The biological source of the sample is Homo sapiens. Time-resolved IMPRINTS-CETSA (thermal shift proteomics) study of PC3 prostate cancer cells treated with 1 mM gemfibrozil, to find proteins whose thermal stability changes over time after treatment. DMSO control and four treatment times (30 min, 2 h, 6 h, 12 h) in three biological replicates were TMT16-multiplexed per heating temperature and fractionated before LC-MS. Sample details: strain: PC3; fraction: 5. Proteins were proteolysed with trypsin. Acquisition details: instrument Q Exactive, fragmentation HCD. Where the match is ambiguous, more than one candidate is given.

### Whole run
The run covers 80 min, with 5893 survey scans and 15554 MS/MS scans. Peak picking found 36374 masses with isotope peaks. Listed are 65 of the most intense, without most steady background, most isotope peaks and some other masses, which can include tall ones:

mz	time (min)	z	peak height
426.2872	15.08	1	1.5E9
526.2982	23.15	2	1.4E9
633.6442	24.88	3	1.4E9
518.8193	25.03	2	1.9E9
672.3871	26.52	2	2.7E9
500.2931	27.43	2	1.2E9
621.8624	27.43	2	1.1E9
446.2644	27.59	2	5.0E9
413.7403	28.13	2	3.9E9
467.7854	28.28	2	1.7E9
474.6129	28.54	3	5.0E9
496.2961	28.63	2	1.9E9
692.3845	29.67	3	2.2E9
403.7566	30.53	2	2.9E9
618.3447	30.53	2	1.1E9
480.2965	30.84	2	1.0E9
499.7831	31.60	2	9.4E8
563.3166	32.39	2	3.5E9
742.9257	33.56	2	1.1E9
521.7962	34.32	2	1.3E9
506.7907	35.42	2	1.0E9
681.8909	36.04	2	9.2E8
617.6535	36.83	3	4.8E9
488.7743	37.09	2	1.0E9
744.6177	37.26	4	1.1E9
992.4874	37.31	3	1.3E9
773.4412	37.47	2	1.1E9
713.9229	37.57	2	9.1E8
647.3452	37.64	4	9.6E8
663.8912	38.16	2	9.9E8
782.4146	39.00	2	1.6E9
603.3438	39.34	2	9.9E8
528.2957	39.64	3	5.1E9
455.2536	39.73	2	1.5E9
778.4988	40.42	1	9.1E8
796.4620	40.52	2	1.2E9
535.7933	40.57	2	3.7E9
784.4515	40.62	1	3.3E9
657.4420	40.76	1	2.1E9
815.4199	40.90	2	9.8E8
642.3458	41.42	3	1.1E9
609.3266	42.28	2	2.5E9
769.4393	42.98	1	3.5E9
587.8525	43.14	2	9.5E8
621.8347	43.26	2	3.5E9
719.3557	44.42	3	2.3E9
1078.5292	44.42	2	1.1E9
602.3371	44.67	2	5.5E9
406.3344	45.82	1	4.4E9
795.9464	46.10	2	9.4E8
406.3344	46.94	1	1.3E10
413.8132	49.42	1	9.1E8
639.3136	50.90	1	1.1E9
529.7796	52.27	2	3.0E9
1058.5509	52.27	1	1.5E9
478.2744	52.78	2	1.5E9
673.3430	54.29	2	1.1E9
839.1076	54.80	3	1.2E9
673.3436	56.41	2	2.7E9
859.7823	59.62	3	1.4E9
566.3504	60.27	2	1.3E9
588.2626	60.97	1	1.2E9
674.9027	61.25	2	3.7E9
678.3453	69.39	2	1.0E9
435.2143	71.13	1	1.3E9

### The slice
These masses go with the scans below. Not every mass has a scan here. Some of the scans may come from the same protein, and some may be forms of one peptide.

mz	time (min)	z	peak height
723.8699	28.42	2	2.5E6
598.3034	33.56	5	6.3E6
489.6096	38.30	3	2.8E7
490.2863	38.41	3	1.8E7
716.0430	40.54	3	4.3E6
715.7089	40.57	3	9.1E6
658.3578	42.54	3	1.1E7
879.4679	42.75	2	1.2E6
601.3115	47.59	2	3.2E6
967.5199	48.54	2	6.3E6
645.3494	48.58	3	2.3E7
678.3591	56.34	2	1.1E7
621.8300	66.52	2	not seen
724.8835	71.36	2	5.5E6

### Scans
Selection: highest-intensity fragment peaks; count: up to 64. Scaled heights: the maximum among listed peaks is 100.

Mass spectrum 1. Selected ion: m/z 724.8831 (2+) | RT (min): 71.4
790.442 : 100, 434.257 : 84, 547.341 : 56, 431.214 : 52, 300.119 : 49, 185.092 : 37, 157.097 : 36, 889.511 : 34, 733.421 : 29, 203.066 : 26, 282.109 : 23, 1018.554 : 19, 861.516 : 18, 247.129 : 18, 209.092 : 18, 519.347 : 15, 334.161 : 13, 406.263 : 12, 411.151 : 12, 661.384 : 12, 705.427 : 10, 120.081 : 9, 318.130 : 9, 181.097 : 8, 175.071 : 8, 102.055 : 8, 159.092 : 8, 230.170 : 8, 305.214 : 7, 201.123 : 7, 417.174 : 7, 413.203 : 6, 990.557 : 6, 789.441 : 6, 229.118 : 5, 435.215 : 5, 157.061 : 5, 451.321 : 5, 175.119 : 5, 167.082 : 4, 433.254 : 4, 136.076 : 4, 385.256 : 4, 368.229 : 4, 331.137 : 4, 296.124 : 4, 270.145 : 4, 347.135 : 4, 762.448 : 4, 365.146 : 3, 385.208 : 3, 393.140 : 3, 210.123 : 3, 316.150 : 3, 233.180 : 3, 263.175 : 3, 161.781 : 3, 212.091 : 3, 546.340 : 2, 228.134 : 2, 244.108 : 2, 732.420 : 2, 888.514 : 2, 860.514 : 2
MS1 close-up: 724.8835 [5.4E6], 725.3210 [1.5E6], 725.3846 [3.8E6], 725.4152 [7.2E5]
Best candidate: [TMTpro]-EIWGVEPSDL
Probability: 99%
Annotation: 102.06: immonium E; 157.10: internal-GV; 159.09: immonium W; 167.08: internal-PS-H2O; 175.07: internal-SD-CO; 185.09: internal-PS; 203.07: internal-SD; 229.12: y2-H2O; 244.11: internal-WG; 247.13: y2; 282.11: internal-PSD-H2O; 300.12: internal-PSD; 305.21: whole tag; 316.15: y3-H2O; 334.16: y3; 406.26: a1; 413.20: y4-H2O; 431.21: y4; 434.26: b1; 519.35: a2; 547.34: b2; 705.43: a3; 733.42: b3; 762.45: a4; 790.44: b4; 861.52: a5; 889.51: b5; 990.56: a6; 1018.55: b6

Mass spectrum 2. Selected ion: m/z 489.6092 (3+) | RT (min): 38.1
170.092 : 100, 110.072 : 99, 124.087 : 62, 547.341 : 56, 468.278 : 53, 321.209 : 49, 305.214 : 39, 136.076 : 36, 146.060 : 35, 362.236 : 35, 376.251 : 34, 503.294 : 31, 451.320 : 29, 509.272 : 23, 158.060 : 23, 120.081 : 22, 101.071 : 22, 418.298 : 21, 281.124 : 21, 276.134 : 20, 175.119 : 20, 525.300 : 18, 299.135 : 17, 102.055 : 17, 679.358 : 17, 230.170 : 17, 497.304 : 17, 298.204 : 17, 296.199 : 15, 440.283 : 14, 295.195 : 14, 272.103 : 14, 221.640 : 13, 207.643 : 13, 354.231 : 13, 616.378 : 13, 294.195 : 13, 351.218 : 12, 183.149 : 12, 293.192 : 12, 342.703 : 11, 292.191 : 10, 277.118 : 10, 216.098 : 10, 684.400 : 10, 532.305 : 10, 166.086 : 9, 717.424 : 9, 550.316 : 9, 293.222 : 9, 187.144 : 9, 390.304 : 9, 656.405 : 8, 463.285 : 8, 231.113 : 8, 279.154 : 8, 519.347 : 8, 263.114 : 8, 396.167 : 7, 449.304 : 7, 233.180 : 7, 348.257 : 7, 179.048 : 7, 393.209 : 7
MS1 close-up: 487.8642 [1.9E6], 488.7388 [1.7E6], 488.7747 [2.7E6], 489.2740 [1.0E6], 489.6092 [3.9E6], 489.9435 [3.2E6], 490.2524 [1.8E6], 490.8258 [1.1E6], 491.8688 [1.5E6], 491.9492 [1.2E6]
Best candidate: [TMTpro]-ASSEATISQLR
Probability: 90%
Annotation: 101.07: immonium Q; 102.06: immonium E; 175.12: y1; 305.21: whole tag; 348.26: a1; 376.25: b1; 463.29: b2; 503.29: y4; 532.31: b3-H2O; 550.32: b3; 616.38: y5; 679.36: b4; 717.42: y6

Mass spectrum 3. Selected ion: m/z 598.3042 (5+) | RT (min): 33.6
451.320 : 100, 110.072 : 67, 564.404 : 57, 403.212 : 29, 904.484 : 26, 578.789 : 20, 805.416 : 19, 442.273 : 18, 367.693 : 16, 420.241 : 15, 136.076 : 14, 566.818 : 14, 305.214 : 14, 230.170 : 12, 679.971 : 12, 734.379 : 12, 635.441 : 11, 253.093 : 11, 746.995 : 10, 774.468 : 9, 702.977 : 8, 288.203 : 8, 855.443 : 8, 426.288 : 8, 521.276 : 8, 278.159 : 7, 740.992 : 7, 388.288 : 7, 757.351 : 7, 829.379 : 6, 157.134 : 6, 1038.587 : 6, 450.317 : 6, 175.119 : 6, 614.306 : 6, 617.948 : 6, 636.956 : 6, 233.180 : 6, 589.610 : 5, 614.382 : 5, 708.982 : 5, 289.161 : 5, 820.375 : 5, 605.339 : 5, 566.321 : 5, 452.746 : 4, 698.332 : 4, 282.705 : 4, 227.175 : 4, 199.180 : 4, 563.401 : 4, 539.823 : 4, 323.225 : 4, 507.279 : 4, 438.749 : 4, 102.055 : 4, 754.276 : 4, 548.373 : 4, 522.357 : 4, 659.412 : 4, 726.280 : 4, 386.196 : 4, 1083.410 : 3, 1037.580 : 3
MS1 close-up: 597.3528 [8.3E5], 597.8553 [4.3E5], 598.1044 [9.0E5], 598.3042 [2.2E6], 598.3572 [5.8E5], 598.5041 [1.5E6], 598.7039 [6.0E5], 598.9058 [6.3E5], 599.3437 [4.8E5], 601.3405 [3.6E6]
Best candidate: [TMTpro]-HYEAVHDAGNDSGHGGESNLALK[TMTpro] isolated at M+1
Probability: 99%
Annotation: 102.06: immonium E; 110.07: immonium H; 136.08: immonium Y; 253.09: internal-HD; 282.71: y2^2; 305.21: whole tag; 367.69: b3^2; 386.20: b7^3; 403.21: b4^2; 442.27: b1; 451.32: y1; 452.75: b5^2; 521.28: b6^2; 539.82: y7^2; 564.40: y2; 578.79: b7^2; 605.34: b2; 614.31: b8^2; 617.95: b15^3; 635.44: y3; 636.96: b16^3; 679.97: b17^3; 708.98: b18^3; 734.38: b3; 747.00: b19^3; 757.35: b11^2; 805.42: b4; 820.38: b13-H2O^2; 829.38: b13^2; 904.48: b5

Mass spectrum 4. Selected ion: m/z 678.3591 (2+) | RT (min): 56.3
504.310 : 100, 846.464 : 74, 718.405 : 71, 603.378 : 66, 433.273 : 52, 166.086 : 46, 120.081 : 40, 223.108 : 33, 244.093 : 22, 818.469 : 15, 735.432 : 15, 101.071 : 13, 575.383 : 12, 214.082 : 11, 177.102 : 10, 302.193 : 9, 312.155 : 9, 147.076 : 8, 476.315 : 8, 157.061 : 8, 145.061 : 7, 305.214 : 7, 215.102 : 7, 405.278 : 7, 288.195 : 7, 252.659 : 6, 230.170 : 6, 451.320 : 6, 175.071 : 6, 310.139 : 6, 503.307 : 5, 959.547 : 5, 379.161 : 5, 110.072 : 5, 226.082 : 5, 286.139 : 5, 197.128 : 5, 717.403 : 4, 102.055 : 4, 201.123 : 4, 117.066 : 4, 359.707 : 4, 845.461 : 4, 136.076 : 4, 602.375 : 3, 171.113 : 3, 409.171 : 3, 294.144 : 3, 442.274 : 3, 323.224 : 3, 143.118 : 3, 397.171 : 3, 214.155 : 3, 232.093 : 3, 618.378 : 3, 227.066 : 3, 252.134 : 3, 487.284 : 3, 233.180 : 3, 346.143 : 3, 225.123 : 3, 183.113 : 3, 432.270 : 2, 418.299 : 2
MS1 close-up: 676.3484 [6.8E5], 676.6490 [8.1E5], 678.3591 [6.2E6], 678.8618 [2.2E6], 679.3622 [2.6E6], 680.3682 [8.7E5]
Best candidate: [TMTpro]-QAVDQISSGF
Probability: 99%
Annotation: 101.07: immonium Q; 117.07: internal-SG-CO; 120.08: immonium F; 143.12: internal-AV-CO; 145.06: internal-SG; 147.08: internal-SS-CO; 157.06: internal-SS-H2O; 166.09: y1; 171.11: internal-AV; 175.07: internal-SS; 183.11: internal-IS-H2O; 201.12: internal-IS; 214.08: internal-SSG-H2O; 215.10: internal-VD; 223.11: y2; 232.09: internal-SSG; 244.09: internal-DQ; 286.14: internal-AVD; 305.21: whole tag; 310.14: y3; 379.16: y4-H2O; 397.17: y4; 405.28: a1; 433.27: b1; 476.32: a2; 487.28: b2-NH3; 504.31: b2; 575.38: a3; 603.38: b3; 718.41: b4; 818.47: a5; 846.46: b5; 959.55: b6

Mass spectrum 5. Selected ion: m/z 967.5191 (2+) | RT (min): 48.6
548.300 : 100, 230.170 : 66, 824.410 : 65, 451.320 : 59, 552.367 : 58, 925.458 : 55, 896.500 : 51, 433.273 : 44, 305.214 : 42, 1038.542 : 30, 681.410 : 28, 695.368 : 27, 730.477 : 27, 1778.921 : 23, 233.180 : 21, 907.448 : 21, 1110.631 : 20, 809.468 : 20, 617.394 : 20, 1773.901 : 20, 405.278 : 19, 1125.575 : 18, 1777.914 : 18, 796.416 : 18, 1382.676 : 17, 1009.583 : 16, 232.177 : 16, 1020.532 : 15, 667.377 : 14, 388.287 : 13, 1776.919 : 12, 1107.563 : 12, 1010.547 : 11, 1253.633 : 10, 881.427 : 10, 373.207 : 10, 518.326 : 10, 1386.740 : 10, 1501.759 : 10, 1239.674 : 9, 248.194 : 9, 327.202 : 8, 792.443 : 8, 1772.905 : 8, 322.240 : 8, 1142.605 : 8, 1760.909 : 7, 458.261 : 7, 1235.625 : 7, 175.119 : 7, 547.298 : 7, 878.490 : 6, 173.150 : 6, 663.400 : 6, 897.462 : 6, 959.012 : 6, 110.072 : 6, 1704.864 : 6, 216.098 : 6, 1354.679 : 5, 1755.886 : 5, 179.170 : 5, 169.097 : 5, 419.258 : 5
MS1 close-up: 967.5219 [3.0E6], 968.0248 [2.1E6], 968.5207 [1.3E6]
Best candidate: [TMTpro]-QDFETLSQETK[TMTpro]
Probability: 99%
Annotation: 216.10: internal-SQ; 305.21: whole tag; 405.28: a1; 433.27: b1; 451.32: y1; 548.30: b2; 552.37: y2; 663.40: y3-H2O; 667.38: a3; 681.41: y3; 695.37: b3; 792.44: y4-NH3; 796.42: a4; 809.47: y4; 824.41: b4; 878.49: y5-H2O; 896.50: y5; 897.46: a5; 907.45: b5-H2O; 925.46: b5; 959.01: precursor-NH3^2; 1009.58: y6; 1010.55: a6; 1020.53: b6-H2O; 1038.54: b6; 1107.56: b7-H2O; 1110.63: y7; 1125.58: b7; 1235.63: b8-H2O; 1239.67: y8; 1253.63: b8; 1354.68: a9; 1382.68: b9; 1386.74: y9; 1501.76: y10

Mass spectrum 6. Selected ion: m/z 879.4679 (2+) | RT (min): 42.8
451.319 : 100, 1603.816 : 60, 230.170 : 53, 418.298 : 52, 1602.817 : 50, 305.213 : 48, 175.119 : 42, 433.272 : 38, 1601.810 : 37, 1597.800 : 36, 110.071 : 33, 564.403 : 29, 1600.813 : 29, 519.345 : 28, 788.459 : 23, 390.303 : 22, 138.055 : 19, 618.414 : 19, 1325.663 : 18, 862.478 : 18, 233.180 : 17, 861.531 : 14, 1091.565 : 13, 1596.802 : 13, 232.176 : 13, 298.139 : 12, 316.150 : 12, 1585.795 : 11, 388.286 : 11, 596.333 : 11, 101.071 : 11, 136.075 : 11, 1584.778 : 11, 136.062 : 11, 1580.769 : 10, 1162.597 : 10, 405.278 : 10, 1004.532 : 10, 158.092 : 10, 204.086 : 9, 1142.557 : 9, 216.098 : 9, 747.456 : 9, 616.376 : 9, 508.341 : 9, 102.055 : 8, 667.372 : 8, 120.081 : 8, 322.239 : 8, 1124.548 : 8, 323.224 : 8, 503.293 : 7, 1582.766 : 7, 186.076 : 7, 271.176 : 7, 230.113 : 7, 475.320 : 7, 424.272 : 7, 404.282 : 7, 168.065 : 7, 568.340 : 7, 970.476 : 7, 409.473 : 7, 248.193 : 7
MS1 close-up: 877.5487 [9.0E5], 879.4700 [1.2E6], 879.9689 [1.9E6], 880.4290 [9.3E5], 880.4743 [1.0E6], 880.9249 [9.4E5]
Against scan 2, the neutral mass is about 291.12 Da heavier. Shared peaks include that scan's y1, y4 and y5. Shifted by that mass: scan 2's b1 to 667.37 (b3 here), b4 to 970.48 (b6 here).
Best candidate: [TMTpro]-QYASSEATISQLR
Probability: 99%
Annotation: 101.07: immonium Q; 102.06: immonium E; 136.08: immonium Y; 158.09: y1-NH3; 175.12: y1; 271.18: y2-NH3; 305.21: whole tag; 405.28: a1; 433.27: b1; 503.29: y4; 568.34: a2; 596.33: b2; 616.38: y5; 667.37: b3; 788.46: y7; 970.48: b6; 1004.53: y9; 1091.57: y10; 1124.55: b8-H2O; 1142.56: b8; 1162.60: y11; 1325.66: y12

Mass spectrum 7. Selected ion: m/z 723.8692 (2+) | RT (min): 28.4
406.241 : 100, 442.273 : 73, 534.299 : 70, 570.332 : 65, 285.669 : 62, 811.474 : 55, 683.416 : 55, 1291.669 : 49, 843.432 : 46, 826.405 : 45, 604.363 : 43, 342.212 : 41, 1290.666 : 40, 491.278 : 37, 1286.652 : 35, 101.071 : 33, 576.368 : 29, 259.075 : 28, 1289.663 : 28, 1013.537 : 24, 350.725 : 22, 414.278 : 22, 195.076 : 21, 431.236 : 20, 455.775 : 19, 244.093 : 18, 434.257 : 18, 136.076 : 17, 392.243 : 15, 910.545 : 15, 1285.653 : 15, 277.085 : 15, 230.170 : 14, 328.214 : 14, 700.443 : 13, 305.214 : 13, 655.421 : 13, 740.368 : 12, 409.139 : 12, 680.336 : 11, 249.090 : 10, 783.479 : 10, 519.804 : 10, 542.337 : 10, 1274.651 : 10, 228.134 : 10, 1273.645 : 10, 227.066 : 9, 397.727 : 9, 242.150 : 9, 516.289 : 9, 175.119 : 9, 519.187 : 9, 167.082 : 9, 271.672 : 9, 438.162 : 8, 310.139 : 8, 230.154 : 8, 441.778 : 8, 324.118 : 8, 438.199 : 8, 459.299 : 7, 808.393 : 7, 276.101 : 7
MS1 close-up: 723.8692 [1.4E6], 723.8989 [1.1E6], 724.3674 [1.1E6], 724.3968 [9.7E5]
Best candidate: [TMTpro]-HQLQVQM[Oxidation]EN
Probability: 99%
Annotation: 101.07: immonium Q; 244.09: y2-H2O; 305.21: whole tag; 397.73: b4-NH3^2; 406.24: b4^2; 409.14: y3; 414.28: a1; 442.27: b1; 455.78: b5^2; 519.19: y4-H2O; 519.80: b6^2; 542.34: a2; 570.33: b2; 655.42: a3; 683.42: b3; 783.48: a4; 811.47: b4; 910.55: b5

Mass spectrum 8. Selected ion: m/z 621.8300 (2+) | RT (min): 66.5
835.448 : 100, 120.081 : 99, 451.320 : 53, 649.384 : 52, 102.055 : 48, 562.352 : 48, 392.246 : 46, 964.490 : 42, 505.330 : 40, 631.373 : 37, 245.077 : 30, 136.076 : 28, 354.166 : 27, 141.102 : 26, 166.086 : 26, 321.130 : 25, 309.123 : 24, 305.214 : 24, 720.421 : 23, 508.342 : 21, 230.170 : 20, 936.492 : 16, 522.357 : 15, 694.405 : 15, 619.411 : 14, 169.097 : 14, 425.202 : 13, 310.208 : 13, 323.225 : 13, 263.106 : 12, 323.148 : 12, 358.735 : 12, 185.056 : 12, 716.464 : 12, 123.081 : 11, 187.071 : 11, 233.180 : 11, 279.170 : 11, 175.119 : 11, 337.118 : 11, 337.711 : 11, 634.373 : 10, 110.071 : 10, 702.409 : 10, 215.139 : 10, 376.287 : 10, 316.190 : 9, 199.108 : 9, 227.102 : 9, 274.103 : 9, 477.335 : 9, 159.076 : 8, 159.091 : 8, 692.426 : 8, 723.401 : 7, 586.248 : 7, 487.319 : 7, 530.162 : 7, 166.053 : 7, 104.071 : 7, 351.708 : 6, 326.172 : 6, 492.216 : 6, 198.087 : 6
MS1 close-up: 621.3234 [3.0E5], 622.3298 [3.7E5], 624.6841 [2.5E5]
Best candidate: [TMTpro]-SLGSADELF
Probability: 99%
Annotation: 102.06: immonium E; 120.08: immonium F; 159.08: internal-SA; 166.09: y1; 187.07: internal-AD; 245.08: internal-DE; 274.10: internal-SAD; 279.17: y2; 305.21: whole tag; 392.25: b1; 477.34: a2; 487.32: b2-H2O; 505.33: b2; 562.35: b3; 631.37: b4-H2O; 649.38: b4; 692.43: a5; 702.41: b5-H2O; 720.42: b5; 835.45: b6; 936.49: a7; 964.49: b7

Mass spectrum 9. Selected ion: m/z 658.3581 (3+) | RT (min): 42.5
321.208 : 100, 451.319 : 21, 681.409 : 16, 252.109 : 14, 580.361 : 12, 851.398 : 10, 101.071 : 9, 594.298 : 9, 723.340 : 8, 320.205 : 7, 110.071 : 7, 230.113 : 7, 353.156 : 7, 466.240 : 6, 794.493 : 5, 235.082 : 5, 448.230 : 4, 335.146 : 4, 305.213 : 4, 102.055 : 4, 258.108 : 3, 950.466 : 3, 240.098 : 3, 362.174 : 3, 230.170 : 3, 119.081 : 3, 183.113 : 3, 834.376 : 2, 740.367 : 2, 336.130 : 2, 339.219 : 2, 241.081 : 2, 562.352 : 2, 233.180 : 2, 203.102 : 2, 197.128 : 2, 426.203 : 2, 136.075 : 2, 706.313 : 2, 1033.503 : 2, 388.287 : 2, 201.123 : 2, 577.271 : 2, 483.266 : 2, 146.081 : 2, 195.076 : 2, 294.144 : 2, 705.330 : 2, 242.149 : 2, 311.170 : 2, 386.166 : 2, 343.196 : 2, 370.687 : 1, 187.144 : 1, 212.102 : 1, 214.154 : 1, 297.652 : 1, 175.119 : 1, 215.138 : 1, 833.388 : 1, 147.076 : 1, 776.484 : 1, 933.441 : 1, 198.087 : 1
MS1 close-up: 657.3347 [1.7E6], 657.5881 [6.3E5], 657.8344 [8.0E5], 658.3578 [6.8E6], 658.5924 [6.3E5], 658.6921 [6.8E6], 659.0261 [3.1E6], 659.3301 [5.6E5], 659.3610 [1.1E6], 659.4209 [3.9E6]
Best candidate: NHTLQEQVTQLTEK[TMTpro]
Probability: 99%
Annotation: 101.07: immonium Q; 102.06: immonium E; 110.07: immonium H; 183.11: internal-VT-H2O; 187.14: internal-TL-CO; 197.13: internal-TL-H2O; 201.12: internal-VT; 212.10: internal-TQ-H2O; 214.15: internal-LQ-CO; 215.14: internal-TL; 230.11: internal-TQ; 235.08: b2-NH3; 240.10: internal-QE-H2O; 242.15: internal-LQ; 252.11: b2; 258.11: internal-QE; 297.65: b5^2; 305.21: whole tag; 335.15: b3-H2O; 336.13: b3-NH3; 343.20: internal-TLQ; 353.16: b3; 362.17: b6^2; 386.17: internal-QEQ; 426.20: b7^2; 448.23: b4-H2O; 451.32: y1; 466.24: b4; 562.35: y2-H2O; 577.27: b5-NH3; 580.36: y2; 594.30: b5; 681.41: y3; 705.33: b6-H2O; 706.31: b6-NH3; 723.34: b6; 776.48: y4-H2O; 794.49: y4; 833.39: b7-H2O; 834.38: b7-NH3; 851.40: b7; 933.44: b8-NH3; 950.47: b8; 1033.50: b9-H2O

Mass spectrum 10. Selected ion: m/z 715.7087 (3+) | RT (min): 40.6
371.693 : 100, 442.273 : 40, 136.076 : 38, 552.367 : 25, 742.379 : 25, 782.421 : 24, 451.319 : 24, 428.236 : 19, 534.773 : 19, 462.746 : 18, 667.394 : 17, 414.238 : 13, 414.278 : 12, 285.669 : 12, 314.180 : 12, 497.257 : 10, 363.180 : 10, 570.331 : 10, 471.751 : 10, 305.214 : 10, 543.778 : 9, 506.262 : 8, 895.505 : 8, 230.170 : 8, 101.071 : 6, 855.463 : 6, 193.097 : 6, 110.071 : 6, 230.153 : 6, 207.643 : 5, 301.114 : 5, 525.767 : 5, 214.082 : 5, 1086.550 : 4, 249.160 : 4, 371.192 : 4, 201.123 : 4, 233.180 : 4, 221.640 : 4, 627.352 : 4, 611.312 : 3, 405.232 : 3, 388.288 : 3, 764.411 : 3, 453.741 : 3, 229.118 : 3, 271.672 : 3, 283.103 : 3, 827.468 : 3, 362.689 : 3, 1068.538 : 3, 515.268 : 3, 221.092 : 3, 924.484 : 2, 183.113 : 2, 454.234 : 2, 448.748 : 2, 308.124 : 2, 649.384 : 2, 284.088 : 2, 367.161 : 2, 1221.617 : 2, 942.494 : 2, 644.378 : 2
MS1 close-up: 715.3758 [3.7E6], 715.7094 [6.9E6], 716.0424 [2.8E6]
Best candidate: [TMTpro]-HQGDLSSGYLDDTK[TMTpro] isolated at M+1
Probability: 99%
Annotation: 101.07: immonium Q; 110.07: immonium H; 136.08: immonium Y; 183.11: internal-LS-H2O; 193.10: internal-GY-CO; 201.12: internal-LS; 221.09: internal-GY; 221.64: b1^2; 229.12: internal-DL; 285.67: b2^2; 301.11: internal-QGD; 305.21: whole tag; 308.12: internal-SGY; 314.18: b3^2; 362.69: b4-H2O^2; 363.18: b4-NH3^2; 371.69: b4^2; 414.28: a1; 428.24: b5^2; 442.27: b1; 451.32: y1; 462.75: b6-H2O^2; 471.75: b6^2; 506.26: b7-H2O^2; 515.27: b7^2; 534.77: b8-H2O^2; 543.78: b8^2; 552.37: y2; 570.33: b2; 627.35: b3; 649.38: y3-H2O; 667.39: y3; 742.38: b4; 764.41: y4-H2O; 782.42: y4; 827.47: a5; 855.46: b5; 895.51: y5; 924.48: b6-H2O; 942.49: b6; 1068.54: b8-H2O; 1086.55: b8

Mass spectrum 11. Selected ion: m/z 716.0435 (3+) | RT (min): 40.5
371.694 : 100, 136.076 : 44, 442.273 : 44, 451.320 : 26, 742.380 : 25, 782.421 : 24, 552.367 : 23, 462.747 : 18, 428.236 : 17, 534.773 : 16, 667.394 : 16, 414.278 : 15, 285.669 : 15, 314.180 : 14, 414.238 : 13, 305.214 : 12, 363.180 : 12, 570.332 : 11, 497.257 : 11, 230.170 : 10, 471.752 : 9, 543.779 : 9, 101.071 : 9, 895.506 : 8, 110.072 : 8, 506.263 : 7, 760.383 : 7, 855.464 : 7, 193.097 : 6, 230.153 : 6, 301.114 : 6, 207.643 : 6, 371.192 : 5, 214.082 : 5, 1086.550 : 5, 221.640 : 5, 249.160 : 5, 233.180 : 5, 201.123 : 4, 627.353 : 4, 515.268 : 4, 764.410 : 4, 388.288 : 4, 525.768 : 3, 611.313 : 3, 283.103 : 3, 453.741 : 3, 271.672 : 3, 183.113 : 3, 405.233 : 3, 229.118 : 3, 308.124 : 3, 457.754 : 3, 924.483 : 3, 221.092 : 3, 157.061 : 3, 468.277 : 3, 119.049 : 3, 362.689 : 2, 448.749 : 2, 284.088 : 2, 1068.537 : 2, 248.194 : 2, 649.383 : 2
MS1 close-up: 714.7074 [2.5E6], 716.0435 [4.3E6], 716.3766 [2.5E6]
Best candidate: [TMTpro]-HQGDLSSGYLDDTK[TMTpro] isolated at M+2
Probability: 99%
Annotation: 101.07: immonium Q; 110.07: immonium H; 136.08: immonium Y; 183.11: internal-LS-H2O; 193.10: internal-GY-CO; 201.12: internal-LS; 221.09: internal-GY; 221.64: b1^2; 229.12: internal-DL; 285.67: b2^2; 301.11: internal-QGD; 305.21: whole tag; 308.12: internal-SGY; 314.18: b3^2; 362.69: b4-H2O^2; 363.18: b4-NH3^2; 371.69: b4^2; 414.28: a1; 428.24: b5^2; 442.27: b1; 451.32: y1; 462.75: b6-H2O^2; 471.75: b6^2; 506.26: b7-H2O^2; 515.27: b7^2; 534.77: b8-H2O^2; 543.78: b8^2; 552.37: y2; 570.33: b2; 627.35: b3; 649.38: y3-H2O; 667.39: y3; 742.38: b4; 764.41: y4-H2O; 782.42: y4; 855.46: b5; 895.51: y5; 924.48: b6-H2O; 1068.54: b8-H2O; 1086.55: b8

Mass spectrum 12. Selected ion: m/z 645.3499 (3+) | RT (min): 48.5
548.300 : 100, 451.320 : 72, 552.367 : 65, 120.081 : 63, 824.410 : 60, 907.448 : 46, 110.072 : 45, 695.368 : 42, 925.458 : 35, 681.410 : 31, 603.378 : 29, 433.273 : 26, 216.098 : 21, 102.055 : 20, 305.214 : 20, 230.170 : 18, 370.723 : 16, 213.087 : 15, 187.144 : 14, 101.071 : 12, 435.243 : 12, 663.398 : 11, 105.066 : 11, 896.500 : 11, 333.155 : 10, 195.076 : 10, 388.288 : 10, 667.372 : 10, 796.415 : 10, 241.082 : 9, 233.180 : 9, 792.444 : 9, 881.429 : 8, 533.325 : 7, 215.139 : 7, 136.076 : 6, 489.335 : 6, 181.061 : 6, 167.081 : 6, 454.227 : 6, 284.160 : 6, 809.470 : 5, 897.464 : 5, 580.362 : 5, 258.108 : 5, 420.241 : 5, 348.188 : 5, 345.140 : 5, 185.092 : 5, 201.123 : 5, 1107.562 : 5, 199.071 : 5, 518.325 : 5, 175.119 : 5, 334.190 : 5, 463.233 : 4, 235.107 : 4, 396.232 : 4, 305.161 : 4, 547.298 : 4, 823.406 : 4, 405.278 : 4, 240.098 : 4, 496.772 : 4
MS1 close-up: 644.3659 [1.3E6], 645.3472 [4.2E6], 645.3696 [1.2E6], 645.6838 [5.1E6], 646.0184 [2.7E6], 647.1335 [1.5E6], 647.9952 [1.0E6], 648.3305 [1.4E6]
Same neutral mass as scan 5, at another charge and at about the same time. Shared peaks include scan 5's b3, b4, b5, y1, y2, y3, y4 and y5.
Best candidate: [TMTpro]-QDFETLSQETK[TMTpro]
Probability: 99%
Annotation: 101.07: immonium Q; 102.06: immonium E; 120.08: immonium F; 187.14: internal-TL-CO; 201.12: internal-LS; 215.14: internal-TL; 216.10: internal-SQ; 240.10: internal-QE-H2O; 258.11: internal-QE; 305.21: whole tag; 345.14: internal-SQE; 396.23: y4-H2O^2; 405.28: a1; 433.27: b1; 451.32: y1; 548.30: b2; 552.37: y2; 663.40: y3-H2O; 667.37: a3; 681.41: y3; 695.37: b3; 792.44: y4-NH3; 796.42: a4; 809.47: y4; 824.41: b4; 896.50: y5; 897.46: a5; 907.45: b5-H2O; 925.46: b5; 1107.56: b7-H2O

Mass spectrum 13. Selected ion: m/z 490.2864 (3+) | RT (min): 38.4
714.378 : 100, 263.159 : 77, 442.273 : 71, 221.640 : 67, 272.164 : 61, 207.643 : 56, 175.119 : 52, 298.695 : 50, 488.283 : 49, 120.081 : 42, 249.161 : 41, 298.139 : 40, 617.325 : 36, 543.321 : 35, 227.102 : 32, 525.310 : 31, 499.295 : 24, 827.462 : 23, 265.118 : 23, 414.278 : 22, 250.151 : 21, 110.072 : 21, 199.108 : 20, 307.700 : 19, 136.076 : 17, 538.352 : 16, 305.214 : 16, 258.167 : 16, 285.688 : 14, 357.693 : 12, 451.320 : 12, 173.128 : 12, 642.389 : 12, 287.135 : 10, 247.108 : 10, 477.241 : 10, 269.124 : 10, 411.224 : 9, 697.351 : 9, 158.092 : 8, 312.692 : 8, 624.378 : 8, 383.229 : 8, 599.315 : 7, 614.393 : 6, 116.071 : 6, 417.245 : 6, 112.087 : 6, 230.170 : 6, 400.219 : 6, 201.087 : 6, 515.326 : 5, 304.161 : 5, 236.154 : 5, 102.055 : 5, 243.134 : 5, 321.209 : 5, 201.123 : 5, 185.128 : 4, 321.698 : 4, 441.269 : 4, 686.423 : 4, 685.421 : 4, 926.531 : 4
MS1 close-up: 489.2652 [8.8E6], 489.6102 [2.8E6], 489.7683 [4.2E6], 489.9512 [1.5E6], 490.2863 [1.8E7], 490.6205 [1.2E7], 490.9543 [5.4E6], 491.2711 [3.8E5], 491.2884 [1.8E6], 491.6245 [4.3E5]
Best candidate: [TMTpro]-HTVLPEALER
Probability: 99%
Annotation: 102.06: immonium E; 110.07: immonium H; 112.09: immonium R-NH3; 158.09: y1-NH3; 173.13: internal-TV-CO; 175.12: y1; 185.13: internal-AL; 199.11: internal-PE-CO; 201.09: internal-EA; 201.12: internal-TV; 221.64: b1^2; 227.10: internal-PE; 243.13: internal-LE; 263.16: b2-H2O^2; 272.16: b2^2; 287.14: y2-NH3; 298.14: internal-PEA; 304.16: y2; 305.21: whole tag; 312.69: b3-H2O^2; 321.70: b3^2; 357.69: y6^2; 400.22: y3-NH3; 411.22: internal-LPEA; 414.28: a1; 417.25: y3; 442.27: b1; 488.28: y4; 515.33: a2; 525.31: b2-H2O; 543.32: b2; 599.32: y5-H2O; 614.39: a3; 617.33: y5; 624.38: b3-H2O; 642.39: b3; 697.35: y6-NH3; 714.38: y6; 827.46: y7; 926.53: y8

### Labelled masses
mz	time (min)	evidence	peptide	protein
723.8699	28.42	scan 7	[TMTpro]-HQLQVQM[Oxidation]EN	EEA1
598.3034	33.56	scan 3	[TMTpro]-HYEAVHDAGNDSGHGGESNLALK[TMTpro] isolated at M+1	EEA1
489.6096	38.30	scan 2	[TMTpro]-ASSEATISQLR	EEA1
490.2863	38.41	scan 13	[TMTpro]-HTVLPEALER	PYGB (or a close relative)
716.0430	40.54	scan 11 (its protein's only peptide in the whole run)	[TMTpro]-HQGDLSSGYLDDTK[TMTpro] isolated at M+2	TRAFD1 (rests on one peptide)
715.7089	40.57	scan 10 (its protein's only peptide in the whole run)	[TMTpro]-HQGDLSSGYLDDTK[TMTpro] isolated at M+1	TRAFD1 (rests on one peptide)
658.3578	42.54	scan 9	NHTLQEQVTQLTEK[TMTpro]	EEA1
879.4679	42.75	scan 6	[TMTpro]-QYASSEATISQLR	EEA1
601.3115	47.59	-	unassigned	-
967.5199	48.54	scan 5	[TMTpro]-QDFETLSQETK[TMTpro]	EEA1
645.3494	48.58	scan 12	[TMTpro]-QDFETLSQETK[TMTpro]	EEA1
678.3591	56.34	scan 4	[TMTpro]-QAVDQISSGF	PYGB
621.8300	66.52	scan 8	[TMTpro]-SLGSADELF	EEA1
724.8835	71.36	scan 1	[TMTpro]-EIWGVEPSDL	PYGB

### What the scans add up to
- Scans 1, 4 and 13: 3 peptides of Glycogen phosphorylase, brain form (PYGB, P11216). These scans cover residues 378-387, 741-750 and 824-833 of its 843 residues. 1 of the peptides could also come from a close relative.
- Scans 2, 3, 5, 6, 7, 8, 9 and 12: 7 peptides of Early endosome antigen 1 (EEA1, Q15075). These scans cover residues 49-57, 59-81, 261-273, 570-583, 814-824 and 899-907 of its 1411 residues.